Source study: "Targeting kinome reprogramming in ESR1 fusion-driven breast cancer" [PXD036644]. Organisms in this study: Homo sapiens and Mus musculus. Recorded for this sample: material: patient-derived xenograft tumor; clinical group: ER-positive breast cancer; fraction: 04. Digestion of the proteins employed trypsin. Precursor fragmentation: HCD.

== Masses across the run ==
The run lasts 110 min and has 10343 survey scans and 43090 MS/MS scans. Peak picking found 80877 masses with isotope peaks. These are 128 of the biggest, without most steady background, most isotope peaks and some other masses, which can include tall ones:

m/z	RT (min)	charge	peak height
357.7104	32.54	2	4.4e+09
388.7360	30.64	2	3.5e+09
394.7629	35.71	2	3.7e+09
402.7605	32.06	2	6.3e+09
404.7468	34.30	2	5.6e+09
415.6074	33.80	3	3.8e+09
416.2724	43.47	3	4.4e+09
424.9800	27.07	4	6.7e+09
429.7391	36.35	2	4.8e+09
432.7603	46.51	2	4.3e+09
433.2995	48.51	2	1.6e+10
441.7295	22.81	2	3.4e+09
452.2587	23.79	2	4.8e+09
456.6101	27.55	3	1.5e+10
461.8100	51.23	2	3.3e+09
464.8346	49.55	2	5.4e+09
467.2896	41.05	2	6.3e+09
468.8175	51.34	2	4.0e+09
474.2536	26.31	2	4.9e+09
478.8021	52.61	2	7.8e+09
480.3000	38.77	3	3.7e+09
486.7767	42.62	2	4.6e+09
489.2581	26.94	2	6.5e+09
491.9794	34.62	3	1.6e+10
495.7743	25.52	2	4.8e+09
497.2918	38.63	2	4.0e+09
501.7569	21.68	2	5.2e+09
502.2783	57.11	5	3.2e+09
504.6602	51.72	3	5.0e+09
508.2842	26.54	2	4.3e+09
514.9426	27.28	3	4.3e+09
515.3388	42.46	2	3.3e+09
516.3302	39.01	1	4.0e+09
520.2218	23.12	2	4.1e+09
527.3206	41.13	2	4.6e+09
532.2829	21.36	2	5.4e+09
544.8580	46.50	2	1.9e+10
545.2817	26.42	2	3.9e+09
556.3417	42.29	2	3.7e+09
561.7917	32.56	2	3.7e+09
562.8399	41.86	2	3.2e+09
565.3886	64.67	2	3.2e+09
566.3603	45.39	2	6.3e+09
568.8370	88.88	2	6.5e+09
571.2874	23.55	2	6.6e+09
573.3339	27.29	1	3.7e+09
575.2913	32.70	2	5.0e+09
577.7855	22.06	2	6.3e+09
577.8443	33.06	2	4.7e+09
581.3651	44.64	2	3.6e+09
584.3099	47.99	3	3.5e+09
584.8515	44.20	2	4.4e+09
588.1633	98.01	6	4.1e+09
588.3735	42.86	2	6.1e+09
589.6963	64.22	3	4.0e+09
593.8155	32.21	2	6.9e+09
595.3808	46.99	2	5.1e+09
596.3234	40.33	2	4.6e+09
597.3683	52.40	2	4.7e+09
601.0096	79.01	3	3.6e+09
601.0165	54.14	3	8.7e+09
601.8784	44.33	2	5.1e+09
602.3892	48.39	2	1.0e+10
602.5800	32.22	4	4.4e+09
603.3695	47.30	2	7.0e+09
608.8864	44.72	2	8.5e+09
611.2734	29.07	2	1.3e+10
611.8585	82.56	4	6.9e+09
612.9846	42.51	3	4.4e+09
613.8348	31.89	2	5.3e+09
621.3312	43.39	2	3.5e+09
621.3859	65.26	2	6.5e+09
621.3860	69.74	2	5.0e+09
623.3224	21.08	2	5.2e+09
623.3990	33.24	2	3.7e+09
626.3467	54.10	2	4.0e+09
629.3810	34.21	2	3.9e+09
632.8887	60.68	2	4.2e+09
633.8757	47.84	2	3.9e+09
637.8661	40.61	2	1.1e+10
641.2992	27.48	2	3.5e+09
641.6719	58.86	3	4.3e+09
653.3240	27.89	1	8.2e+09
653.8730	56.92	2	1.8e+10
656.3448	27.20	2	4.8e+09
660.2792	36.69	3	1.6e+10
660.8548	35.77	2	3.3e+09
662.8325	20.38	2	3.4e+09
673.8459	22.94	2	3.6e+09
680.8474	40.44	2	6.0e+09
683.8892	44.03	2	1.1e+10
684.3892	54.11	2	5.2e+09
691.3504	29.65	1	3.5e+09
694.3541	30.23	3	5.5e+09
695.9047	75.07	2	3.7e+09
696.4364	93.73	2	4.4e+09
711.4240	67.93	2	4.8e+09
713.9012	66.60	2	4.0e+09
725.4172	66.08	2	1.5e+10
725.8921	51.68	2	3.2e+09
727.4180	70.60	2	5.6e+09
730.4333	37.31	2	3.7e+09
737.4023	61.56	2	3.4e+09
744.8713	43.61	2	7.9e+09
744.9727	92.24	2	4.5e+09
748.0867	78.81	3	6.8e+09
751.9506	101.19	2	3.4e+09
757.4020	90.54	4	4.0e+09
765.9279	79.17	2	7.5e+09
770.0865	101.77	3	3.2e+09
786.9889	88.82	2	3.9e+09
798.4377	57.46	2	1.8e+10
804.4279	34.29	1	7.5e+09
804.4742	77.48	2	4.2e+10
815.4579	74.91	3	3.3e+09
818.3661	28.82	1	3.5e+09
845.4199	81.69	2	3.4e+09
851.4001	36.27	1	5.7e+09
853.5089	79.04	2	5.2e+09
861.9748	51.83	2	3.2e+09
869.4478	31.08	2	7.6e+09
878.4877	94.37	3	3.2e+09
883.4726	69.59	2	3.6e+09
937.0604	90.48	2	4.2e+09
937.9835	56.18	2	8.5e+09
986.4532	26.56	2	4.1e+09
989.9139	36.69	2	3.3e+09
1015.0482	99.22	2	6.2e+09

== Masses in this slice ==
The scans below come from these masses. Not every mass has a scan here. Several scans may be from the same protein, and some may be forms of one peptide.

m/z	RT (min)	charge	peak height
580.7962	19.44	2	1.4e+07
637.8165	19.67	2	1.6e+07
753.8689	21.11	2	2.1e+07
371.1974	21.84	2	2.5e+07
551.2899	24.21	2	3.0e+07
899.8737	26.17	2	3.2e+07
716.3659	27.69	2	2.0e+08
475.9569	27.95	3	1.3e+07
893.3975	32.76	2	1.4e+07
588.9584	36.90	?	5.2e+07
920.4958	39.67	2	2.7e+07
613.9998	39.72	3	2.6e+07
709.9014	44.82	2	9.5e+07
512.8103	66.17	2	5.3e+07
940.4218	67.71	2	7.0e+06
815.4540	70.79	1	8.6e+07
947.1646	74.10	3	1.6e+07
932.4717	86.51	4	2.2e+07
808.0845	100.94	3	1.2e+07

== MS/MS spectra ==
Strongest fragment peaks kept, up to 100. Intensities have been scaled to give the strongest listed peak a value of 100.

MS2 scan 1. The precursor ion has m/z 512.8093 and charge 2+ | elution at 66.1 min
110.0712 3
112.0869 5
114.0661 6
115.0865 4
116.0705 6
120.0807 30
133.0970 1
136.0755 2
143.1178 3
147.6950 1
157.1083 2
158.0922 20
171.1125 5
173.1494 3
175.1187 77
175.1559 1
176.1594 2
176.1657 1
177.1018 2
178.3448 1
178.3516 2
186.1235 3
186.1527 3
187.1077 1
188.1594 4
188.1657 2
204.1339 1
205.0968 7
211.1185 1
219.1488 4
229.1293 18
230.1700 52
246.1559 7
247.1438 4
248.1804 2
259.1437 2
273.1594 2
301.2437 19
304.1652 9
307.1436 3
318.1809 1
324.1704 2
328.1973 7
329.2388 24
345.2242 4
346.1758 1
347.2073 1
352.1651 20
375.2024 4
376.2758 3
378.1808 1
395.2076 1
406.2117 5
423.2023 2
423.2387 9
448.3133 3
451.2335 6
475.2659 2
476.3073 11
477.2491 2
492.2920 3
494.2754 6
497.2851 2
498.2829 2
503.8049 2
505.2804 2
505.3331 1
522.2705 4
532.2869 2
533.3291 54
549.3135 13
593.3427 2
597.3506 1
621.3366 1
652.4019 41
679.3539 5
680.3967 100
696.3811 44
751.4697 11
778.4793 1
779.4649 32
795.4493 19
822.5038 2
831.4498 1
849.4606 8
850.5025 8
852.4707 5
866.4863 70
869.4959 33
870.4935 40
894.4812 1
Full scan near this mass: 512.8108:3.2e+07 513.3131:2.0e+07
Best hit: [+229.1629]-VFGFVAR
Est. probability: 99%
Other contenders: none
Identified fragments: 112.0869: R-NH3 immonium | 120.0807: F immonium | 143.1178: VA-CO internal | 157.1083: y_1-H2O | 158.0922: y_1-NH3 | 171.1125: VA internal | 175.1187: y_1 | 177.1018: FG-CO internal | 205.0968: FG internal | 219.1488: FV-CO internal | 229.1293: y_2-NH3 | 230.1700: whole tag | 246.1559: y_2 | 247.1438: FV internal | 301.2437: a_1 | 304.1652: GFV internal | 318.1809: FVA internal | 328.1973: y_3-NH3 | 329.2388: b_1 | 345.2242: y_3 | 352.1651: FGF internal | 375.2024: GFVA internal | 448.3133: a_2 | 451.2335: FGFV internal | 475.2659: y_4-NH3 | 476.3073: b_2 | 492.2920: y_4 | 503.8049: precursor-H2O^2 | 505.3331: a_3 | 532.2869: y_5-NH3 | 533.3291: b_3 | 549.3135: y_5 | 652.4019: a_4 | 679.3539: y_6-NH3 | 680.3967: b_4 | 696.3811: y_6 | 751.4697: a_5 | 779.4649: b_5 | 822.5038: a_6 | 850.5025: b_6

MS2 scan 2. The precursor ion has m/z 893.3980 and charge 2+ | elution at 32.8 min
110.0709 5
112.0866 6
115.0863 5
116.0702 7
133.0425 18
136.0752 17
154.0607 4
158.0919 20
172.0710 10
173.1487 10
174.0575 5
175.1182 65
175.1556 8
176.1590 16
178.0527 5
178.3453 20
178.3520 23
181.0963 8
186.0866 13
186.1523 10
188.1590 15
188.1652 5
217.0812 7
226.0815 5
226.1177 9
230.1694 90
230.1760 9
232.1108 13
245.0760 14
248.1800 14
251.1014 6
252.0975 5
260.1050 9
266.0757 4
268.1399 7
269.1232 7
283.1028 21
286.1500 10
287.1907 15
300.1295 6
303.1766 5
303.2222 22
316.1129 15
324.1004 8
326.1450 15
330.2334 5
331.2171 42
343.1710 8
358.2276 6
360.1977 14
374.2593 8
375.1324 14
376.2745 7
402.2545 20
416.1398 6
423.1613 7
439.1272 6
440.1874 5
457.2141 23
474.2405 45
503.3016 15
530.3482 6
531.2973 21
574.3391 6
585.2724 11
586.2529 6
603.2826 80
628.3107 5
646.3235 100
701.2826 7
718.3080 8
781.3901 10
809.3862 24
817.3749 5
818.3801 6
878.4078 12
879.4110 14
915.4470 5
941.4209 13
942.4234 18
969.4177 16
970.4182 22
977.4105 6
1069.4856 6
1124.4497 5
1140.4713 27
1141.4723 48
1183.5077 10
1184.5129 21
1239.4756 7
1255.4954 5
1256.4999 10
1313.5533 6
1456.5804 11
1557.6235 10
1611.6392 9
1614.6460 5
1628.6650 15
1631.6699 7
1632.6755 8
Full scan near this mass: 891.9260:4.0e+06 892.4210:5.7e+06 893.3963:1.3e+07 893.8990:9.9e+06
Best hit: [+229.1629]-TAEDYC[+57.0215]VDENGQR
Est. probability: 99%
Other contenders: none
Identified fragments: 112.0866: R-NH3 immonium | 133.0425: C(cam) immonium | 136.0752: Y immonium | 158.0919: y_1-NH3 | 172.0710: NG internal | 175.1182: y_1 | 186.0866: GQ internal | 217.0812: ED-CO internal | 230.1694: whole tag | 232.1108: C[+57.0215]V-CO internal | 245.0760: ED internal | 260.1050: C[+57.0215]V internal | 286.1500: y_2-NH3 | 300.1295: NGQ internal | 303.1766: y_2 | 303.2222: a_1 | 316.1129: AED internal | 324.1004: YC[+57.0215] internal | 331.2171: b_1 | 343.1710: y_3-NH3 | 360.1977: y_3 | 374.2593: a_2 | 375.1324: C[+57.0215]VD internal | 402.2545: b_2 | 416.1398: DENG internal | 439.1272: DYC[+57.0215] internal | 457.2141: y_4-NH3 | 474.2405: y_4 | 503.3016: a_3 | 531.2973: b_3 | 585.2724: y_5-H2O | 586.2529: y_5-NH3 | 603.2826: y_5 | 628.3107: b_4-H2O | 646.3235: b_4 | 701.2826: y_6-NH3 | 718.3080: y_6 | 781.3901: a_5 | 809.3862: b_5 | 817.3749: y_7 | 941.4209: a_6 | 969.4177: b_6 | 977.4105: y_8 | 1140.4713: y_9 | 1183.5077: b_8 | 1255.4954: y_10

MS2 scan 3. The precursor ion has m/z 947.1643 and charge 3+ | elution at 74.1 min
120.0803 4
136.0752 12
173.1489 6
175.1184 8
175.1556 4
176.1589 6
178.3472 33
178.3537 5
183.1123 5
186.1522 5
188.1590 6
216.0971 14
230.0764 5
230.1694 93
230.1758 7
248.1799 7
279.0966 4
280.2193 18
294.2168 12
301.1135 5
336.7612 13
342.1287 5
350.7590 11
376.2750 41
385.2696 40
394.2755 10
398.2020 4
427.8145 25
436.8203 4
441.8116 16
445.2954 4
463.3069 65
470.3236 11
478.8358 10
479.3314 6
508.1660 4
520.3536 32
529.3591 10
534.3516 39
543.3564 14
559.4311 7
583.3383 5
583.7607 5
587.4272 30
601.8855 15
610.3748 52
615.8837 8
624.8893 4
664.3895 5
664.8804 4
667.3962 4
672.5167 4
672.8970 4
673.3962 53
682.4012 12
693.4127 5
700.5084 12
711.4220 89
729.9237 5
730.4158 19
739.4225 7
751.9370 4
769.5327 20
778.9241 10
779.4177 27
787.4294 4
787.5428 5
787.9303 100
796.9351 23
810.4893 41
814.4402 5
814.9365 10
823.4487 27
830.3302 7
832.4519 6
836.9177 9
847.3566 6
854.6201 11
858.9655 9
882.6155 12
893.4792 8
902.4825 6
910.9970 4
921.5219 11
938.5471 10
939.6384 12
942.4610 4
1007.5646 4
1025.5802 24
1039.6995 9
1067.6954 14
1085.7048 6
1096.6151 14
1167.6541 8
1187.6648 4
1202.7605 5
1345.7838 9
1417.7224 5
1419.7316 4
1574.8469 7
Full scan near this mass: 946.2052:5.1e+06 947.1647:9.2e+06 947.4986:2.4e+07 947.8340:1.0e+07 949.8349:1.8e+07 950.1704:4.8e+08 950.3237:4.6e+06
Best hit: unknown

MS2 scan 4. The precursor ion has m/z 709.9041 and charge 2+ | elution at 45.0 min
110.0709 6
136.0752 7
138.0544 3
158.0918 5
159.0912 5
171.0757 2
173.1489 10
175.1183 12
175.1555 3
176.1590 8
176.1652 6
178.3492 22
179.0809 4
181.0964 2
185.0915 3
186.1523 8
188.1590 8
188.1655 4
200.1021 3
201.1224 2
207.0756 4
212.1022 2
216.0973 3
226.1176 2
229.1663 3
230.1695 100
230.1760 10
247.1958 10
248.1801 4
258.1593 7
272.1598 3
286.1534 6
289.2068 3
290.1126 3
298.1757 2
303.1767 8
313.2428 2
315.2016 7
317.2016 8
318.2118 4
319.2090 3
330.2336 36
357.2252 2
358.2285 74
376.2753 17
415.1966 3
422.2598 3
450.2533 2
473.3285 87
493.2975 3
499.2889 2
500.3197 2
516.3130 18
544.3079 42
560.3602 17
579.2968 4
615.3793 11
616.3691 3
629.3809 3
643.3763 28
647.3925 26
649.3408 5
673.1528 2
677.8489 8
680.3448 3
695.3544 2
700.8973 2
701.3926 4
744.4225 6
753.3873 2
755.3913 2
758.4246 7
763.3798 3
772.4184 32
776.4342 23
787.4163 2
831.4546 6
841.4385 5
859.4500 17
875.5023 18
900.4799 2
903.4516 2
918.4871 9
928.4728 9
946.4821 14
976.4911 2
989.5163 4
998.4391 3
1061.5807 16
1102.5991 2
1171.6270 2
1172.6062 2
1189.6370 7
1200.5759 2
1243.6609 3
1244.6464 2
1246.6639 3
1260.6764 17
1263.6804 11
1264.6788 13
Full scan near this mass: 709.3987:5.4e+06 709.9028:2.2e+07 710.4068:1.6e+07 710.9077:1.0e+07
Best hit: [+229.1629]-QWVESSPK[+229.1629]
Est. probability: 99%
Other contenders: none
Identified fragments: 159.0912: W immonium | 185.0915: SP internal | 230.1695: whole tag | 258.1593: WV-CO internal | 286.1534: WV internal | 330.2336: a_1 | 358.2285: b_1 | 376.2753: y_1 | 415.1966: WVE internal | 473.3285: y_2 | 516.3130: a_2 | 544.3079: b_2 | 560.3602: y_3 | 615.3793: a_3 | 629.3809: y_4-H2O | 643.3763: b_3 | 647.3925: y_4 | 700.8973: precursor-H2O^2 | 701.3926: precursor-NH3^2 | 744.4225: a_4 | 755.3913: b_4-NH3 | 758.4246: y_5-H2O | 772.4184: b_4 | 776.4342: y_5 | 831.4546: a_5 | 841.4385: b_5-H2O | 859.4500: b_5 | 875.5023: y_6 | 918.4871: a_6 | 928.4728: b_6-H2O | 946.4821: b_6 | 1061.5807: y_7

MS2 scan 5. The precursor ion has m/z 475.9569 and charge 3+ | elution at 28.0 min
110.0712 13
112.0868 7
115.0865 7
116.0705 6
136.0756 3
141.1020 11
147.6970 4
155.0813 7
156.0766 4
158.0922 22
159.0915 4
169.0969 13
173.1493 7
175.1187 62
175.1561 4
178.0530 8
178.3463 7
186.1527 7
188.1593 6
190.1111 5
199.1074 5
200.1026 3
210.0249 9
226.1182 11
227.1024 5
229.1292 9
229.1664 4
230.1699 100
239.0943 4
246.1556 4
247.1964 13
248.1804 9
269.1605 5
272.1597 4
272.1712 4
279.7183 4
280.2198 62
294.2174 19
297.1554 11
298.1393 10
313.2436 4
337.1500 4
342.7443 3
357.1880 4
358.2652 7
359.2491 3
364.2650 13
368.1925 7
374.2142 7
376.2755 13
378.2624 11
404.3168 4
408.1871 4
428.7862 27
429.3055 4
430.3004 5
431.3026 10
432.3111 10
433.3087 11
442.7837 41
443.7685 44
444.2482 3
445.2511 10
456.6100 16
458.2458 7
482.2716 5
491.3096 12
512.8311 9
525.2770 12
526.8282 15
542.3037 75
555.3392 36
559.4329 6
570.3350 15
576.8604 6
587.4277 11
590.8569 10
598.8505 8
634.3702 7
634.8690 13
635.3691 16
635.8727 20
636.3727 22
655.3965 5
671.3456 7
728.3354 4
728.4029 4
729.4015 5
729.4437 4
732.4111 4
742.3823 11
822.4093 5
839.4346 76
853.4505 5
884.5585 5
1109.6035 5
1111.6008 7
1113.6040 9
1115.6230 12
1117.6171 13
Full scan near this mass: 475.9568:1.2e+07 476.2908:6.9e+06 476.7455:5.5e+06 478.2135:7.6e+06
Best hit: [+229.1629]-K[+229.1629]PAEPAGAAR
Est. probability: 99%
Other contenders: none
Identified fragments: 112.0868: R-NH3 immonium | 158.0922: y_1-NH3 | 175.1187: y_1 | 200.1026: AGA internal | 226.1182: PAG internal | 229.1292: y_2-NH3 | 230.1699: whole tag | 246.1556: y_2 | 294.2174: b_1^2 | 297.1554: PAGA internal | 298.1393: PAE internal | 342.7443: b_2^2 | 357.1880: y_4-NH3 | 368.1925: PAGAA internal | 374.2142: y_4 | 378.2624: b_3^2 | 442.7837: b_4^2 | 445.2511: y_5 | 491.3096: b_5^2 | 525.2770: y_6-NH3 | 526.8282: b_6^2 | 542.3037: y_6 | 555.3392: b_7^2 | 559.4329: a_1 | 587.4277: b_1 | 590.8569: b_8^2 | 671.3456: y_7 | 742.3823: y_8 | 822.4093: y_9-NH3 | 839.4346: y_9 | 884.5585: b_4

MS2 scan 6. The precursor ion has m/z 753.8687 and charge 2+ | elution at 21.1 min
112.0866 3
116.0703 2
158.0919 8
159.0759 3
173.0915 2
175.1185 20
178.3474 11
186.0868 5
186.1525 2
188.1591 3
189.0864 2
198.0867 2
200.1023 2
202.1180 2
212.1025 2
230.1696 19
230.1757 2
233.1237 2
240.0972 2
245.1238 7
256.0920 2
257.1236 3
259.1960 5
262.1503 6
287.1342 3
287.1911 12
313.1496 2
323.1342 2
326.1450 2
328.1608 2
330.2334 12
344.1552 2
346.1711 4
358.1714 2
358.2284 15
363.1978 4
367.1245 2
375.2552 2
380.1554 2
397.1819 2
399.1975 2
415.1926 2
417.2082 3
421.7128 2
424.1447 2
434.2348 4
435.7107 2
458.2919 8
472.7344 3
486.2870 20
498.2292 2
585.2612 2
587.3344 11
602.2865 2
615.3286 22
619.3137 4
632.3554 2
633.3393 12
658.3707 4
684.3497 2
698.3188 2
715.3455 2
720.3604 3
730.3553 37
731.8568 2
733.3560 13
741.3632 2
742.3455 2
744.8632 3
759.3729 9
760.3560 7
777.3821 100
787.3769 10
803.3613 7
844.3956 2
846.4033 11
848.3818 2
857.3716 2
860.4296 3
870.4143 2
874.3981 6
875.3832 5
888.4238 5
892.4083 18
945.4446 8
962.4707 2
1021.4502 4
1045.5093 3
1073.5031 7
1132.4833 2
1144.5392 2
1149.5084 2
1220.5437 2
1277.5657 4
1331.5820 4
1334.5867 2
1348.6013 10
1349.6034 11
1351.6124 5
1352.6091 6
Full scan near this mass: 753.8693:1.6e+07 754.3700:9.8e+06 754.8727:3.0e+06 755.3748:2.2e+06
Best hit: [+229.1629]-GAQEN[+0.9840]GTGQATSR
Est. probability: 99%
Other contenders: none
Identified fragments: 112.0866: R-NH3 immonium | 158.0919: y_1-NH3 | 159.0759: GT internal | 173.0915: AT internal | 175.1185: y_1 | 186.0868: GQ internal | 189.0864: TS internal | 200.1023: AQ internal | 230.1696: whole tag | 245.1238: y_2-NH3 | 257.1236: GQA internal | 259.1960: a_1 | 262.1503: y_2 | 287.1342: TGQ internal | 287.1911: b_1 | 330.2334: a_2 | 344.1552: GTGQ internal | 346.1711: y_3-NH3 | 358.1714: TGQA internal | 358.2284: b_2 | 363.1978: y_3 | 417.2082: y_4-NH3 | 434.2348: y_4 | 458.2919: a_3 | 486.2870: b_3 | 587.3344: a_4 | 602.2865: y_6-NH3 | 615.3286: b_4 | 619.3137: y_6 | 720.3604: y_7 | 730.3553: b_5 | 744.8632: precursor-H2O^2 | 759.3729: y_8-H2O | 760.3560: y_8-NH3 | 777.3821: y_8 | 787.3769: b_6 | 860.4296: a_7 | 870.4143: b_7-H2O | 874.3981: y_9-H2O | 875.3832: y_9-NH3 | 888.4238: b_7 | 892.4083: y_9 | 945.4446: b_8 | 1021.4502: y_10 | 1045.5093: a_9 | 1073.5031: b_9 | 1132.4833: y_11-NH3 | 1144.5392: b_10 | 1149.5084: y_11 | 1220.5437: y_12

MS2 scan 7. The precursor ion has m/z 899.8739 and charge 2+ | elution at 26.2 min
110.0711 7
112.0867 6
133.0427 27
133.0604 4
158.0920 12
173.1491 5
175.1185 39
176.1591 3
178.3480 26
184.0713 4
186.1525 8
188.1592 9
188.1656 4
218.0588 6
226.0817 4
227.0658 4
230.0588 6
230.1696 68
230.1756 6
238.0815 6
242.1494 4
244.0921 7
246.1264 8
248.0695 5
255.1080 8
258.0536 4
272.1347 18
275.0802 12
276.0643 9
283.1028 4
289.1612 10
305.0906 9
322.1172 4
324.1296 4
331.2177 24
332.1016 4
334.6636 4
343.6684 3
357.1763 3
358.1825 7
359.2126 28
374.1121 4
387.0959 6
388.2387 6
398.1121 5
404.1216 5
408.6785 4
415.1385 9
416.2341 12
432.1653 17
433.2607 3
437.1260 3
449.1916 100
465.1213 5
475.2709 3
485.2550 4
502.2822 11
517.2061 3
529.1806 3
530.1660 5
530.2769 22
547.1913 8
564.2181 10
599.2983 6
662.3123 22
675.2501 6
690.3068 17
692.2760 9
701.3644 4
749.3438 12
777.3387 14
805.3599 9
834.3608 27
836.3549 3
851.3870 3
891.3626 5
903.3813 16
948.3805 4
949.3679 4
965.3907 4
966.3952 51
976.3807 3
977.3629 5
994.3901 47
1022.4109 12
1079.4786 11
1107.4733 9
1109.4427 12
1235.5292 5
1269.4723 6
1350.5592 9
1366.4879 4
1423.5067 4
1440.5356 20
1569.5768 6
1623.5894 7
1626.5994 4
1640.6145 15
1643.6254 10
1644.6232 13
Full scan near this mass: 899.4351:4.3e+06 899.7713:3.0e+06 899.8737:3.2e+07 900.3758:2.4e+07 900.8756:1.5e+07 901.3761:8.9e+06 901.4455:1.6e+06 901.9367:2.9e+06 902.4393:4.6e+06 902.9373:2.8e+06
Best hit: [+229.1629]-EGNC[+57.0215]SGC[+57.0215]IQDC[+57.0215]NR
Est. probability: 99%
Other contenders: none
Identified fragments: 112.0867: R-NH3 immonium | 133.0427: C(cam) immonium | 158.0920: y_1-NH3 | 175.1185: y_1 | 218.0588: GC[+57.0215] internal | 230.0588: C[+57.0215]S-H2O internal | 230.1696: whole tag | 242.1494: IQ internal | 244.0921: QD internal | 248.0695: C[+57.0215]S internal | 272.1347: y_2-NH3 | 275.0802: NC[+57.0215] internal | 276.0643: DC[+57.0215] internal | 289.1612: y_2 | 305.0906: C[+57.0215]SG internal | 331.2177: a_1 | 332.1016: GNC[+57.0215] internal | 357.1763: IQD internal | 359.2126: b_1 | 388.2387: a_2 | 404.1216: QDC[+57.0215] internal | 416.2341: b_2 | 432.1653: y_3-NH3 | 449.1916: y_3 | 465.1213: C[+57.0215]SGC[+57.0215] internal | 502.2822: a_3 | 517.2061: C[+57.0215]IQD internal | 530.2769: b_3 | 547.1913: y_4-NH3 | 564.2181: y_4 | 662.3123: a_4 | 675.2501: y_5-NH3 | 690.3068: b_4 | 692.2760: y_5 | 749.3438: a_5 | 777.3387: b_5 | 805.3599: y_6 | 834.3608: b_6 | 891.3626: precursor-NH3^2 | 965.3907: y_7 | 966.3952: a_7 | 976.3807: b_7-H2O | 977.3629: b_7-NH3 | 994.3901: b_7 | 1022.4109: y_8 | 1079.4786: a_8 | 1107.4733: b_8 | 1109.4427: y_9 | 1235.5292: b_9 | 1269.4723: y_10 | 1350.5592: b_10 | 1366.4879: y_11-NH3 | 1423.5067: y_12-NH3 | 1440.5356: y_12

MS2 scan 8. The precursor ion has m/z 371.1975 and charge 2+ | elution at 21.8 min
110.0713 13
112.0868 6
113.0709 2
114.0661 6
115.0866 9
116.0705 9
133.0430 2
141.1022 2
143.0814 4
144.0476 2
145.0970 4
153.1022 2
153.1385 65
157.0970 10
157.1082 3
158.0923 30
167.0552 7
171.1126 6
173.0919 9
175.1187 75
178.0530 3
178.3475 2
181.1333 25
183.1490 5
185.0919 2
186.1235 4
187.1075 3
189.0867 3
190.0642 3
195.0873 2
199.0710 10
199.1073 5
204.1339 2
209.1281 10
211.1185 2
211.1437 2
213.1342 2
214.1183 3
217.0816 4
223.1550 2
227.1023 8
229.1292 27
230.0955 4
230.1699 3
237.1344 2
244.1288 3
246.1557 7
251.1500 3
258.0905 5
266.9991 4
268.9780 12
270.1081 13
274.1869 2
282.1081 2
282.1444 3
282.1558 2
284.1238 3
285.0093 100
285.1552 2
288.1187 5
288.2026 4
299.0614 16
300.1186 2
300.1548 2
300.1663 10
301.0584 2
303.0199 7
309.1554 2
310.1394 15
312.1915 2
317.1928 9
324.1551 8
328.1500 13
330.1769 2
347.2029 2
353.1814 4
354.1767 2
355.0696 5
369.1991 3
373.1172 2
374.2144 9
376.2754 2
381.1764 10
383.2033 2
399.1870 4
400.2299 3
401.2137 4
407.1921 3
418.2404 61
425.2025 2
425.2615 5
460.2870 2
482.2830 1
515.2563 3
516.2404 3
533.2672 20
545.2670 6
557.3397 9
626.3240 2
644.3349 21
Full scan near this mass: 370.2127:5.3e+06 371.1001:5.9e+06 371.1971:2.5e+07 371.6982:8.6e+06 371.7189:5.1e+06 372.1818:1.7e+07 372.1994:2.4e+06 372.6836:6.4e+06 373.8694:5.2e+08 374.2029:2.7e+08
Best hit: not identified

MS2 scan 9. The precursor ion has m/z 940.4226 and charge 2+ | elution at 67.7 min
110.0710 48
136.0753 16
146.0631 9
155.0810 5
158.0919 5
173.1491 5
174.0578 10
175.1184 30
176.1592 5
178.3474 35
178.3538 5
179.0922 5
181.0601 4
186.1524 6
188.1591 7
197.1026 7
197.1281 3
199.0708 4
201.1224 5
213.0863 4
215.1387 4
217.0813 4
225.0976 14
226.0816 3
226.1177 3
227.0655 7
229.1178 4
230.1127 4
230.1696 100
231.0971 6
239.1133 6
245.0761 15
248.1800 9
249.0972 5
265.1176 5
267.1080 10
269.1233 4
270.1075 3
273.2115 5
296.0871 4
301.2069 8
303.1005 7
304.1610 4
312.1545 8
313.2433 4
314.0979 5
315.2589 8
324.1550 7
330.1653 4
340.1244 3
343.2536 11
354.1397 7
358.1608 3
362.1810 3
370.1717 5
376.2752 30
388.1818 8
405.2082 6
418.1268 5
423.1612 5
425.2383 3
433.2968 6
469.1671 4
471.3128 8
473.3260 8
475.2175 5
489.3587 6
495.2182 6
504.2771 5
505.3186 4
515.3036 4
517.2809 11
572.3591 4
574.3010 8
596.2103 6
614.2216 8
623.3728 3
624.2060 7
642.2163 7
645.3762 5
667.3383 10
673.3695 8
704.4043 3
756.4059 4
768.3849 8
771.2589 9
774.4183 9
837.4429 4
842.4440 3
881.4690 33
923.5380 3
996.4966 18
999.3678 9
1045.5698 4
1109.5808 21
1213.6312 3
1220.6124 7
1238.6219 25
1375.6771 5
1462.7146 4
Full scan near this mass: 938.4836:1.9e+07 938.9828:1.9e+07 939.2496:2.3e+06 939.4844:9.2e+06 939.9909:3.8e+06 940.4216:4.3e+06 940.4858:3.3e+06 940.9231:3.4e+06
Best hit: [+42.0106]-MEDSHELDLTYVTER
Est. probability: 99%
Other contenders: none
Identified fragments: 110.0710: H immonium | 136.0753: Y immonium | 146.0631: a_1 | 158.0919: y_1-NH3 | 174.0578: b_1 | 175.1184: y_1 | 303.1005: b_2 | 304.1610: y_2 | 312.1545: DLT-H2O internal | 330.1653: DLT internal | 340.1244: DSH internal | 354.1397: SHE internal | 358.1608: ELD internal | 388.1818: y_3-NH3 | 405.2082: y_3 | 418.1268: b_3 | 469.1671: EDSH internal | 495.2182: HELD internal | 504.2771: y_4 | 614.2216: a_5 | 624.2060: b_5-H2O | 642.2163: b_5 | 667.3383: y_5 | 768.3849: y_6 | 771.2589: b_6 | 881.4690: y_7 | 996.4966: y_8 | 999.3678: b_8 | 1109.5808: y_9 | 1220.6124: y_10-H2O | 1238.6219: y_10 | 1375.6771: y_11 | 1462.7146: y_12

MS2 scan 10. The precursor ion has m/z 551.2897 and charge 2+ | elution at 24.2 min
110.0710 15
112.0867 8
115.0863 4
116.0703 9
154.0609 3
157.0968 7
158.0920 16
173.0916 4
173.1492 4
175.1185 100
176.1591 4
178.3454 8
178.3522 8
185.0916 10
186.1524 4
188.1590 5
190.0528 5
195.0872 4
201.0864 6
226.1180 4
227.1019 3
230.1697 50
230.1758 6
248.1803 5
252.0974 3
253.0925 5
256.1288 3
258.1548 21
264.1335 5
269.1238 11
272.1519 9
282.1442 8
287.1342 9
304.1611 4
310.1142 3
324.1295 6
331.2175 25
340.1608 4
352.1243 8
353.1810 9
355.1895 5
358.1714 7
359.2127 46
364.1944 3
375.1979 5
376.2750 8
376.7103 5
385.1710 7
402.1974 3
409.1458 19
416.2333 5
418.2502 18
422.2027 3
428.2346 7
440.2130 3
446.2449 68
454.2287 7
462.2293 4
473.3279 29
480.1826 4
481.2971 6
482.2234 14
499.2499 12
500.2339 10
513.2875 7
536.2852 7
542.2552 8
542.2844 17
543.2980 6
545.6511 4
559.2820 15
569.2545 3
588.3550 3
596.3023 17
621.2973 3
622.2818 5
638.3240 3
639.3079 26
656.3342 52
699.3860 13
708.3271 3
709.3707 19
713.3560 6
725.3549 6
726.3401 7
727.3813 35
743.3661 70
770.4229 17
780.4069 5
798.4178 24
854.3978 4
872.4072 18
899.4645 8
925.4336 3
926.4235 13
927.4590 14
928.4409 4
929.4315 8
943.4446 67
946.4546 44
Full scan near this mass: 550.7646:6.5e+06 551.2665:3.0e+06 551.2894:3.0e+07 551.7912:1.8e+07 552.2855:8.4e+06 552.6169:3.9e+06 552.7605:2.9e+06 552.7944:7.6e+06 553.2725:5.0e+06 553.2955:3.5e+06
Best hit: [+229.1629]-ESPPSAER
Est. probability: 99%
Other contenders: none
Identified fragments: 112.0867: R-NH3 immonium | 157.0968: SP-CO internal | 158.0920: y_1-NH3 | 173.0916: AE-CO internal | 175.1185: y_1 | 185.0916: SP internal | 201.0864: AE internal | 230.1697: whole tag | 256.1288: PSA internal | 264.1335: SPP-H2O internal | 282.1442: SPP internal | 287.1342: y_2-NH3 | 304.1611: y_2 | 331.2175: a_1 | 353.1810: PPSA internal | 358.1714: y_3-NH3 | 359.2127: b_1 | 375.1979: y_3 | 385.1710: PSAE internal | 418.2502: a_2 | 428.2346: b_2-H2O | 446.2449: b_2 | 462.2293: y_4 | 482.2234: PPSAE internal | 542.2552: y_5-NH3 | 542.2844: precursor-H2O^2 | 543.2980: b_3 | 559.2820: y_5 | 638.3240: y_6-H2O | 639.3079: y_6-NH3 | 656.3342: y_6 | 699.3860: a_5 | 709.3707: b_5-H2O | 725.3549: y_7-H2O | 726.3401: y_7-NH3 | 727.3813: b_5 | 743.3661: y_7 | 770.4229: a_6 | 780.4069: b_6-H2O | 798.4178: b_6 | 899.4645: a_7 | 927.4590: b_7

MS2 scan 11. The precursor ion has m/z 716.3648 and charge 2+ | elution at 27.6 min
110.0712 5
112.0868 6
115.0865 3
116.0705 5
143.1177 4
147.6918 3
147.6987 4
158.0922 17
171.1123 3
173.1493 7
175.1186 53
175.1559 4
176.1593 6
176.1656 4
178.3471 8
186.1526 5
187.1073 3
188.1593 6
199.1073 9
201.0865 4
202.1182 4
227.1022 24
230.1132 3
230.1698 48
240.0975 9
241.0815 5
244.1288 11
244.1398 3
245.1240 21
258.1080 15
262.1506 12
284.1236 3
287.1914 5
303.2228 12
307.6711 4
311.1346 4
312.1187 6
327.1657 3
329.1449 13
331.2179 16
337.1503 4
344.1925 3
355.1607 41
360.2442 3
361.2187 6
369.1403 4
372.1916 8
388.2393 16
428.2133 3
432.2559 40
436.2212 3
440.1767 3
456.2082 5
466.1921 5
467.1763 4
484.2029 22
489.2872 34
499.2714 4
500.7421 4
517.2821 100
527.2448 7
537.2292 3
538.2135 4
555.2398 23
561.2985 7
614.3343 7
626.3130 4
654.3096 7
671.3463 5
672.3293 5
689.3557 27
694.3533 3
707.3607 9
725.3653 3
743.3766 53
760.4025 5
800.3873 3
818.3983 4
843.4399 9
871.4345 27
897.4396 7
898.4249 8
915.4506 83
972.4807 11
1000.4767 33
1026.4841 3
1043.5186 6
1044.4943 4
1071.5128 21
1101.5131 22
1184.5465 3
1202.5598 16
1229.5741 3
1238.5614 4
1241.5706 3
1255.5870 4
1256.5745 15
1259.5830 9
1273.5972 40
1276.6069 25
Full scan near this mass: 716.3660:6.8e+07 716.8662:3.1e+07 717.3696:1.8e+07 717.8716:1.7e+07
Best hit: [+229.1629]-TGEPEQEAVSR
Est. probability: 99%
Other contenders: none
Identified fragments: 112.0868: R-NH3 immonium | 143.1177: AV-CO internal | 158.0922: y_1-NH3 | 171.1123: AV internal | 175.1186: y_1 | 187.1073: VS internal | 199.1073: EP-CO internal | 201.0865: EA internal | 227.1022: EP internal | 230.1132: EQ-CO internal | 230.1698: whole tag | 240.0975: EQ-H2O internal | 244.1398: y_2-H2O | 245.1240: y_2-NH3 | 258.1080: EQ internal | 262.1506: y_2 | 284.1236: GEP internal | 303.2228: a_1 | 311.1346: QEA-H2O internal | 329.1449: QEA internal | 331.2179: b_1 | 337.1503: PEQ-H2O internal | 344.1925: y_3-NH3 | 355.1607: PEQ internal | 360.2442: a_2 | 361.2187: y_3 | 388.2393: b_2 | 428.2133: QEAV internal | 432.2559: y_4 | 484.2029: EPEQ internal | 489.2872: a_3 | 499.2714: b_3-H2O | 517.2821: b_3 | 555.2398: PEQEA internal | 561.2985: y_5 | 614.3343: b_4 | 654.3096: PEQEAV internal | 671.3463: y_6-H2O | 672.3293: y_6-NH3 | 689.3557: y_6 | 707.3607: precursor-H2O^2 | 725.3653: b_5-H2O | 743.3766: b_5 | 800.3873: y_7-H2O | 818.3983: y_7 | 843.4399: a_6 | 871.4345: b_6 | 897.4396: y_8-H2O | 898.4249: y_8-NH3 | 915.4506: y_8 | 972.4807: a_7 | 1000.4767: b_7 | 1026.4841: y_9-H2O | 1043.5186: a_8 | 1044.4943: y_9 | 1071.5128: b_8 | 1101.5131: y_10

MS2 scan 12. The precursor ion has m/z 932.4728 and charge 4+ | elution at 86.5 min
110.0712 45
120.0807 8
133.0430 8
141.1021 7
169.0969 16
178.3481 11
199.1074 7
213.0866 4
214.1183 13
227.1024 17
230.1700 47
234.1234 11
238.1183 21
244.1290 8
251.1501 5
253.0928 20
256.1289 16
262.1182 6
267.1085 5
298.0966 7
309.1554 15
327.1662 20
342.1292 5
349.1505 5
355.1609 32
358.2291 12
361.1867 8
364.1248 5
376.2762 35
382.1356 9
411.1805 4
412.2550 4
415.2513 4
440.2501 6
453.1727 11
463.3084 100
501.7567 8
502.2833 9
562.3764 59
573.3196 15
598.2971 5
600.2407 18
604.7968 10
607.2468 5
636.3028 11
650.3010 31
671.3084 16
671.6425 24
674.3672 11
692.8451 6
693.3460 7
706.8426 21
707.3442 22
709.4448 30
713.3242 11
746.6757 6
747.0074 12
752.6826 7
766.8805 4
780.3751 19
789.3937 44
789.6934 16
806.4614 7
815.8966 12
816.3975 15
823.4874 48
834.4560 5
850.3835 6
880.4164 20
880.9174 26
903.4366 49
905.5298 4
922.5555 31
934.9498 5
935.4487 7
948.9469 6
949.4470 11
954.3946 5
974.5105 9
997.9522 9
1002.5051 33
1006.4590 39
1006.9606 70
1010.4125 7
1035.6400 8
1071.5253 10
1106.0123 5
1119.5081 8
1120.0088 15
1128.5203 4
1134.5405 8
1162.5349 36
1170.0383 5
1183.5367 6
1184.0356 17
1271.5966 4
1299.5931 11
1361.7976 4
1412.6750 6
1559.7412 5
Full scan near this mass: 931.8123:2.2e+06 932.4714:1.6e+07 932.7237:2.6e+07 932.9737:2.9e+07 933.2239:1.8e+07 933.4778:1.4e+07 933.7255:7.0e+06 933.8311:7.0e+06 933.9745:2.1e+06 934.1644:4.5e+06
Best hit: [+229.1629]-QGSATDNVC[+57.0215]HLFAEHDPEQPASAIVNFVSK[+229.1629]
Est. probability: 90%
Other contenders: none
Identified fragments: 110.0712: H immonium | 120.0807: F immonium | 133.0430: C(cam) immonium | 141.1021: PA-CO internal | 169.0969: PA internal | 199.1074: PE-CO internal | 213.0866: DP internal | 214.1183: NV internal | 227.1024: PE internal | 230.1700: whole tag | 234.1234: NF-CO internal | 238.1183: PAS-H2O internal | 251.1501: HL internal | 253.0928: HD internal | 256.1289: PAS internal | 262.1182: NF internal | 267.1085: EH internal | 298.0966: C[+57.0215]H internal | 327.1662: PASA internal | 342.1292: DPE internal | 355.1609: PEQ internal | 358.2291: b_1 | 361.1867: VNF internal | 364.1248: EHD-H2O internal | 376.2762: y_1 | 382.1356: EHD internal | 411.1805: C[+57.0215]HL internal | 415.2513: b_2 | 440.2501: PASAI internal | 453.1727: AEHD internal | 463.3084: y_2 | 502.2833: b_3 | 562.3764: y_3 | 573.3196: b_4 | 650.3010: b_10^2 | 671.3084: b_16^3 | 671.6425: b_16^3 13C | 674.3672: b_5 | 706.8426: b_11^2 | 707.3442: b_11^2 13C | 709.4448: y_4 | 746.6757: b_18^3 | 747.0074: b_18^3 13C | 780.3751: b_12^2 | 789.3937: b_6 | 806.4614: y_5-NH3 | 815.8966: b_13^2 | 816.3975: b_13^2 13C | 823.4874: y_5 | 880.4164: b_14^2 | 880.9174: b_14^2 13C | 903.4366: b_7 | 905.5298: y_6-NH3 | 922.5555: y_6 | 948.9469: b_15^2 | 949.4470: b_15^2 13C | 974.5105: a_8 | 997.9522: b_16-NH3^2 | 1002.5051: b_8 | 1006.4590: b_16^2 | 1006.9606: b_16^2 13C | 1035.6400: y_7 | 1119.5081: b_18^2 | 1120.0088: b_18^2 13C | 1134.5405: a_9 | 1162.5349: b_9 | 1183.5367: b_19^2 | 1271.5966: a_10 | 1299.5931: b_10 | 1361.7976: y_11 | 1412.6750: b_11 | 1559.7412: b_12

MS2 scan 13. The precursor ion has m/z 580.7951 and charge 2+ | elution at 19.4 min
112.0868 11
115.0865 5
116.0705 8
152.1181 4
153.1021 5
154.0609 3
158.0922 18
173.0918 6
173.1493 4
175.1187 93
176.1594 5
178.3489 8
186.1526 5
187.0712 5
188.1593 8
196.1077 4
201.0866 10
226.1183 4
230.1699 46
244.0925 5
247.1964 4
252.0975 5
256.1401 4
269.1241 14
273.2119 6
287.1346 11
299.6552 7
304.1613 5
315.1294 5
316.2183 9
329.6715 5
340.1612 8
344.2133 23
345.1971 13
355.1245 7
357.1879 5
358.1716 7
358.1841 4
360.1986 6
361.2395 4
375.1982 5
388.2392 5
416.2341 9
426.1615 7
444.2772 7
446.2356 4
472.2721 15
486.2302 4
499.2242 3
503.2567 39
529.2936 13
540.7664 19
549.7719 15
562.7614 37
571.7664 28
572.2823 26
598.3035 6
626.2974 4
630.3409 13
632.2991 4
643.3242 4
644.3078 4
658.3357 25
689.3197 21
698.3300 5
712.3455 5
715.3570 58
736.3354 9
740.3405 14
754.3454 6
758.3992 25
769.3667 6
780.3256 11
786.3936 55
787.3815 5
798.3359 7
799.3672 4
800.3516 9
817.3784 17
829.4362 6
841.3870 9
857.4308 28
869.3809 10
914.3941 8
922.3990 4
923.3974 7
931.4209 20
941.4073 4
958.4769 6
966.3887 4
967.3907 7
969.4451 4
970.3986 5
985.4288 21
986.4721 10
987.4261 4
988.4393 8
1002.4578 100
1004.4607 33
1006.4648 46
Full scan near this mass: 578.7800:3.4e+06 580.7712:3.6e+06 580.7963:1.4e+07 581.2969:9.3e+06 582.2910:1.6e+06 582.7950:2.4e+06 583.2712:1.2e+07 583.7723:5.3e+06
Best hit: [+229.1629]-NQGEGAAER
Est. probability: 99%
Other contenders: none
Identified fragments: 112.0868: R-NH3 immonium | 158.0922: y_1-NH3 | 173.0918: AE-CO internal | 175.1187: y_1 | 187.0712: GE internal | 201.0866: AE internal | 230.1699: whole tag | 244.0925: GEG internal | 287.1346: y_2-NH3 | 304.1613: y_2 | 315.1294: QGE internal | 316.2183: a_1 | 344.2133: b_1 | 357.1879: y_3-H2O | 358.1716: y_3-NH3 | 375.1982: y_3 | 444.2772: a_2 | 446.2356: y_4 | 472.2721: b_2 | 486.2302: y_5-NH3 | 503.2567: y_5 | 529.2936: b_3 | 572.2823: precursor-NH3^2 | 630.3409: a_4 | 632.2991: y_6 | 658.3357: b_4 | 689.3197: y_7 | 698.3300: b_5-NH3 | 715.3570: b_5 | 758.3992: a_6 | 769.3667: b_6-NH3 | 786.3936: b_6 | 799.3672: y_8-H2O | 800.3516: y_8-NH3 | 817.3784: y_8 | 829.4362: a_7 | 857.4308: b_7 | 958.4769: a_8 | 969.4451: b_8-NH3 | 986.4721: b_8

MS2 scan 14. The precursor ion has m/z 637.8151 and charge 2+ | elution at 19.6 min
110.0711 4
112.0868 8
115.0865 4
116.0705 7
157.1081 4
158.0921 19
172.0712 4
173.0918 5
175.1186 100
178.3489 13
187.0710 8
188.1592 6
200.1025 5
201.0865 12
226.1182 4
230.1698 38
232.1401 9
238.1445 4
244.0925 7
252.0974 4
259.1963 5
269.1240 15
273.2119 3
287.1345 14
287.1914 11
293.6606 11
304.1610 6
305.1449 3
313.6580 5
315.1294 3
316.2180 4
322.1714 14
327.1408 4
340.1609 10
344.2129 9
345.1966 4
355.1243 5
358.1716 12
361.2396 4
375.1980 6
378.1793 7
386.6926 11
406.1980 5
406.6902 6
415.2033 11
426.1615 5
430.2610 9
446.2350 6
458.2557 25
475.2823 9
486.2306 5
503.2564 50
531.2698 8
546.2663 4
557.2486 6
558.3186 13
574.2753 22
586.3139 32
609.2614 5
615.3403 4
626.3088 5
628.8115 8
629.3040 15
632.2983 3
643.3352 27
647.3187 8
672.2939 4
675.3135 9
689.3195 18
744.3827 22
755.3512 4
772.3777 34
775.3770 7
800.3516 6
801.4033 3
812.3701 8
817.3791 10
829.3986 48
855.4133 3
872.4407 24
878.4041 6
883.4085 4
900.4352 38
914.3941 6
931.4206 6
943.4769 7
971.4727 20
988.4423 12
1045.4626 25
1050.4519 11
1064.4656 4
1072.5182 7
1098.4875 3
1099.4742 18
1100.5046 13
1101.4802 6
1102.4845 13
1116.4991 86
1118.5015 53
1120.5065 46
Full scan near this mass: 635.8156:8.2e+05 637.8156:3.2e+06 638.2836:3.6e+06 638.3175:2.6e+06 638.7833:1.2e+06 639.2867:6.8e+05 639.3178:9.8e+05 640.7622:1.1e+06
Against scan 13, this peptide measures about 114.04 Da heavier. The peaks in common include that scan's y_1, y_2, y_3, y_4, y_5, y_6, y_7 and y_8. Shifted by that mass: that scan's b_1 to 458.2557 (b_3 here), b_2 to 586.3139 (b_4 here), b_3 to 643.3352 (b_5 here), b_4 to 772.3777 (b_6 here), b_5 to 829.3986 (b_7 here).
Best hit: [+229.1629]-GGNQGEGAAER
Est. probability: 99%
Other contenders: none
Identified fragments: 112.0868: R-NH3 immonium | 157.1081: y_1-H2O | 158.0921: y_1-NH3 | 172.0712: GN internal | 173.0918: AE-CO internal | 175.1186: y_1 | 187.0710: GE internal | 200.1025: GAA internal | 201.0865: AE internal | 230.1698: whole tag | 244.0925: GEG internal | 259.1963: a_1 | 287.1345: y_2-NH3 | 287.1914: b_1 | 304.1610: y_2 | 315.1294: QGE internal | 316.2180: a_2 | 344.2129: b_2 | 358.1716: y_3-NH3 | 375.1980: y_3 | 430.2610: a_3 | 446.2350: y_4 | 458.2557: b_3 | 486.2306: y_5-NH3 | 503.2564: y_5 | 558.3186: a_4 | 586.3139: b_4 | 615.3403: a_5 | 626.3088: b_5-NH3 | 628.8115: precursor-H2O^2 | 629.3040: precursor-NH3^2 | 632.2983: y_6 | 643.3352: b_5 | 672.2939: y_7-NH3 | 689.3195: y_7 | 744.3827: a_6 | 755.3512: b_6-NH3 | 772.3777: b_6 | 800.3516: y_8-NH3 | 801.4033: a_7 | 812.3701: b_7-NH3 | 817.3791: y_8 | 829.3986: b_7 | 872.4407: a_8 | 883.4085: b_8-NH3 | 900.4352: b_8 | 914.3941: y_9-NH3 | 931.4206: y_9 | 943.4769: a_9 | 971.4727: b_9 | 988.4423: y_10

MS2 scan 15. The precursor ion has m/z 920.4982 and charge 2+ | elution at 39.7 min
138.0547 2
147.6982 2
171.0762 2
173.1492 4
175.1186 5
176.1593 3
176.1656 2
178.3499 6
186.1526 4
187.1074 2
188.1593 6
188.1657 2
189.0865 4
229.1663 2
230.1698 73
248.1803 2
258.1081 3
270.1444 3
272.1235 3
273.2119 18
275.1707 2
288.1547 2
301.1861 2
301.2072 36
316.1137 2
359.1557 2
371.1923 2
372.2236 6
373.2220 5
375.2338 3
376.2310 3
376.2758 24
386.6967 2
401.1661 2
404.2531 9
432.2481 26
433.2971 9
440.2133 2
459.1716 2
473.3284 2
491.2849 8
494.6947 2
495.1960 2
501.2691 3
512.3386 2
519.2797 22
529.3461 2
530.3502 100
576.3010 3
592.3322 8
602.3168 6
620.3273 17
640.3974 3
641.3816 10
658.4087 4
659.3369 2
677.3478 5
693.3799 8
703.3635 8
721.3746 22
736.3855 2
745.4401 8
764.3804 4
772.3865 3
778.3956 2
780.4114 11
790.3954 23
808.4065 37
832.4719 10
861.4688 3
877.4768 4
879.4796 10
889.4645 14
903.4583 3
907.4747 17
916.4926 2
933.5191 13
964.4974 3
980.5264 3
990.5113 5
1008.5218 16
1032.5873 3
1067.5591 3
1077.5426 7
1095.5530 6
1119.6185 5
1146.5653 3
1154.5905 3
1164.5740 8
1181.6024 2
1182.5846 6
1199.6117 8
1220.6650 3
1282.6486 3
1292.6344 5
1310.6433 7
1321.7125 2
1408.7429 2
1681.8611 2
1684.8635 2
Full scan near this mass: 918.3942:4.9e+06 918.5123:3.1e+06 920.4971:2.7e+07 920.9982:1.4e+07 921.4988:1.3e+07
Best hit: [+229.1629]-AMSTTSVTSSQPGK[+229.1629]
Est. probability: 99%
Other contenders: none
Identified fragments: 171.0762: ST-H2O internal | 187.1074: SV internal | 189.0865: ST internal | 230.1698: whole tag | 270.1444: TSV-H2O internal | 273.2119: a_1 | 288.1547: TSV internal | 301.2072: b_1 | 376.2758: y_1 | 404.2531: a_2 | 432.2481: b_2 | 433.2971: y_2 | 491.2849: a_3 | 501.2691: b_3-H2O | 512.3386: y_3-H2O | 519.2797: b_3 | 530.3502: y_3 | 592.3322: a_4 | 602.3168: b_4-H2O | 620.3273: b_4 | 640.3974: y_4-H2O | 641.3816: y_4-NH3 | 658.4087: y_4 | 693.3799: a_5 | 703.3635: b_5-H2O | 721.3746: b_5 | 745.4401: y_5 | 780.4114: a_6 | 790.3954: b_6-H2O | 808.4065: b_6 | 832.4719: y_6 | 879.4796: a_7 | 889.4645: b_7-H2O | 907.4747: b_7 | 916.4926: y_7-NH3 | 933.5191: y_7 | 980.5264: a_8 | 990.5113: b_8-H2O | 1008.5218: b_8 | 1032.5873: y_8 | 1067.5591: a_9 | 1077.5426: b_9-H2O | 1095.5530: b_9 | 1119.6185: y_9 | 1154.5905: a_10 | 1164.5740: b_10-H2O | 1182.5846: b_10 | 1220.6650: y_10 | 1282.6486: a_11 | 1292.6344: b_11-H2O | 1310.6433: b_11 | 1321.7125: y_11 | 1408.7429: y_12

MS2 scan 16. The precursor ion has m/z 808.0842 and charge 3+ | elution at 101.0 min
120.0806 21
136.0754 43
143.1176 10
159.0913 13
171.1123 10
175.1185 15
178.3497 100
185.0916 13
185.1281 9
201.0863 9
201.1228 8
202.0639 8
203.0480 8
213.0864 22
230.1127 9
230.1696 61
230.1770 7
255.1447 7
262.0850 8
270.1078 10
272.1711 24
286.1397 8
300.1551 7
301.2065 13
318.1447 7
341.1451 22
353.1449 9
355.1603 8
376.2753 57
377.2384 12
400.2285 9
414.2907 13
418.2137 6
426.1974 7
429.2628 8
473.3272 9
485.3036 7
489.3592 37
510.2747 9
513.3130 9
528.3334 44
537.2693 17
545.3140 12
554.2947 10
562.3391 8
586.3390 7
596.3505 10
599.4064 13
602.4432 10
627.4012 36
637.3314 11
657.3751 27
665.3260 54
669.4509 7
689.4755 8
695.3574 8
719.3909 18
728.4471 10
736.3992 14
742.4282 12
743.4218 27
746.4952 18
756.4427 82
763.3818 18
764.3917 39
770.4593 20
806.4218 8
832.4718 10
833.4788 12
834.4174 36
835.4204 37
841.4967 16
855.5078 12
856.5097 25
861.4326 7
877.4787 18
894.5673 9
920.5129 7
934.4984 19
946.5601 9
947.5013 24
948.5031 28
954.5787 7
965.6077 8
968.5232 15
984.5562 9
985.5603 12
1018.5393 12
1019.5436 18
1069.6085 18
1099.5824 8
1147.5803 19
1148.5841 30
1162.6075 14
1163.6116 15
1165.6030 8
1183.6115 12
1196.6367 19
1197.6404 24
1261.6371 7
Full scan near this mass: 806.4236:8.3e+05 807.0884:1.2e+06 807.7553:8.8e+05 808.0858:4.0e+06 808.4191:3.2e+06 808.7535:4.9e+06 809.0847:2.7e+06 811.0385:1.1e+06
Best hit: [+229.1629]-FC[+57.0215]QVLGLDPDQLFM[+15.9949]LQPR
Est. probability: 99%
Other contenders: none
Identified fragments: 120.0806: F immonium | 175.1185: y_1 | 230.1696: whole tag | 255.1447: y_2-NH3 | 272.1711: y_2 | 377.2384: b_1 | 400.2285: y_3 | 513.3130: y_4 | 537.2693: b_2 | 596.3505: y_5-CH4SO | 637.3314: a_3 | 665.3260: b_3 | 736.3992: a_4 | 743.4218: y_6-CH4SO | 764.3917: b_4 | 877.4787: b_5 | 934.4984: b_6 | 984.5562: y_8-CH4SO | 1099.5824: y_9-CH4SO | 1162.6075: b_8 | 1163.6116: b_8 13C | 1196.6367: y_10-CH4SO | 1197.6404: y_10-CH4SO 13C

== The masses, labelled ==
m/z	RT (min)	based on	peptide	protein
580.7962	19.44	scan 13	[+229.1629]-NQGEGAAER	FADS2
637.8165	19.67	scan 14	[+229.1629]-GGNQGEGAAER	FADS2
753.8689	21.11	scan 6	[+229.1629]-GAQEN[+0.9840]GTGQATSR	Cd34
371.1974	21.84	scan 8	not assigned	-
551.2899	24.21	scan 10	[+229.1629]-ESPPSAER	Tns3
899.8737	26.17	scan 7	[+229.1629]-EGNC[+57.0215]SGC[+57.0215]IQDC[+57.0215]NR	SPAG1
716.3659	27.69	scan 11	[+229.1629]-TGEPEQEAVSR	Dbnl
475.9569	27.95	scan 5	[+229.1629]-K[+229.1629]PAEPAGAAR	SPAG1
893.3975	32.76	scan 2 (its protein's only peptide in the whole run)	[+229.1629]-TAEDYC[+57.0215]VDENGQR	Acsl4 (rests on one peptide)
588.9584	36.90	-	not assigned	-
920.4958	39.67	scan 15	[+229.1629]-AMSTTSVTSSQPGK[+229.1629]	Dbnl
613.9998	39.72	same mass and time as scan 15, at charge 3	[+229.1629]-AMSTTSVTSSQPGK[+229.1629]	Dbnl
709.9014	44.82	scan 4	[+229.1629]-QWVESSPK[+229.1629]	Tns3
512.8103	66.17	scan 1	[+229.1629]-VFGFVAR	Tns3
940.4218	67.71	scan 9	[+42.0106]-MEDSHELDLTYVTER	Tns3
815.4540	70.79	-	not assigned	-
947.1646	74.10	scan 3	not assigned	-
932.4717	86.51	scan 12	[+229.1629]-QGSATDNVC[+57.0215]HLFAEHDPEQPASAIVNFVSK[+229.1629]	Tns3
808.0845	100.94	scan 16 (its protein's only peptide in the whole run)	[+229.1629]-FC[+57.0215]QVLGLDPDQLFM[+15.9949]LQPR	NDOR1 (rests on one peptide)

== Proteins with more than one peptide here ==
- Scans 1, 4, 9, 10 and 12: 5 peptides of Tensin-3 (Tns3, Q5SSZ5, Mus musculus). These scans cover residues 1-15, 933-948, 1394-1400 and 1402-1431 of its 1440 residues.
- Scans 5 and 7: 2 peptides of Sperm-associated antigen 1 (SPAG1, Q07617, Homo sapiens). These scans cover residues 366-375 and 500-512 of its 926 residues.
- Scans 11 and 15: 2 peptides of Drebrin-like protein (Dbnl, Q62418, Mus musculus). These scans cover residues 240-250 and 275-288 of its 436 residues.
- Scans 13 and 14: 2 peptides of Acyl-CoA 6-desaturase (FADS2, O95864, Homo sapiens). These scans cover residues 4-14 of its 444 residues.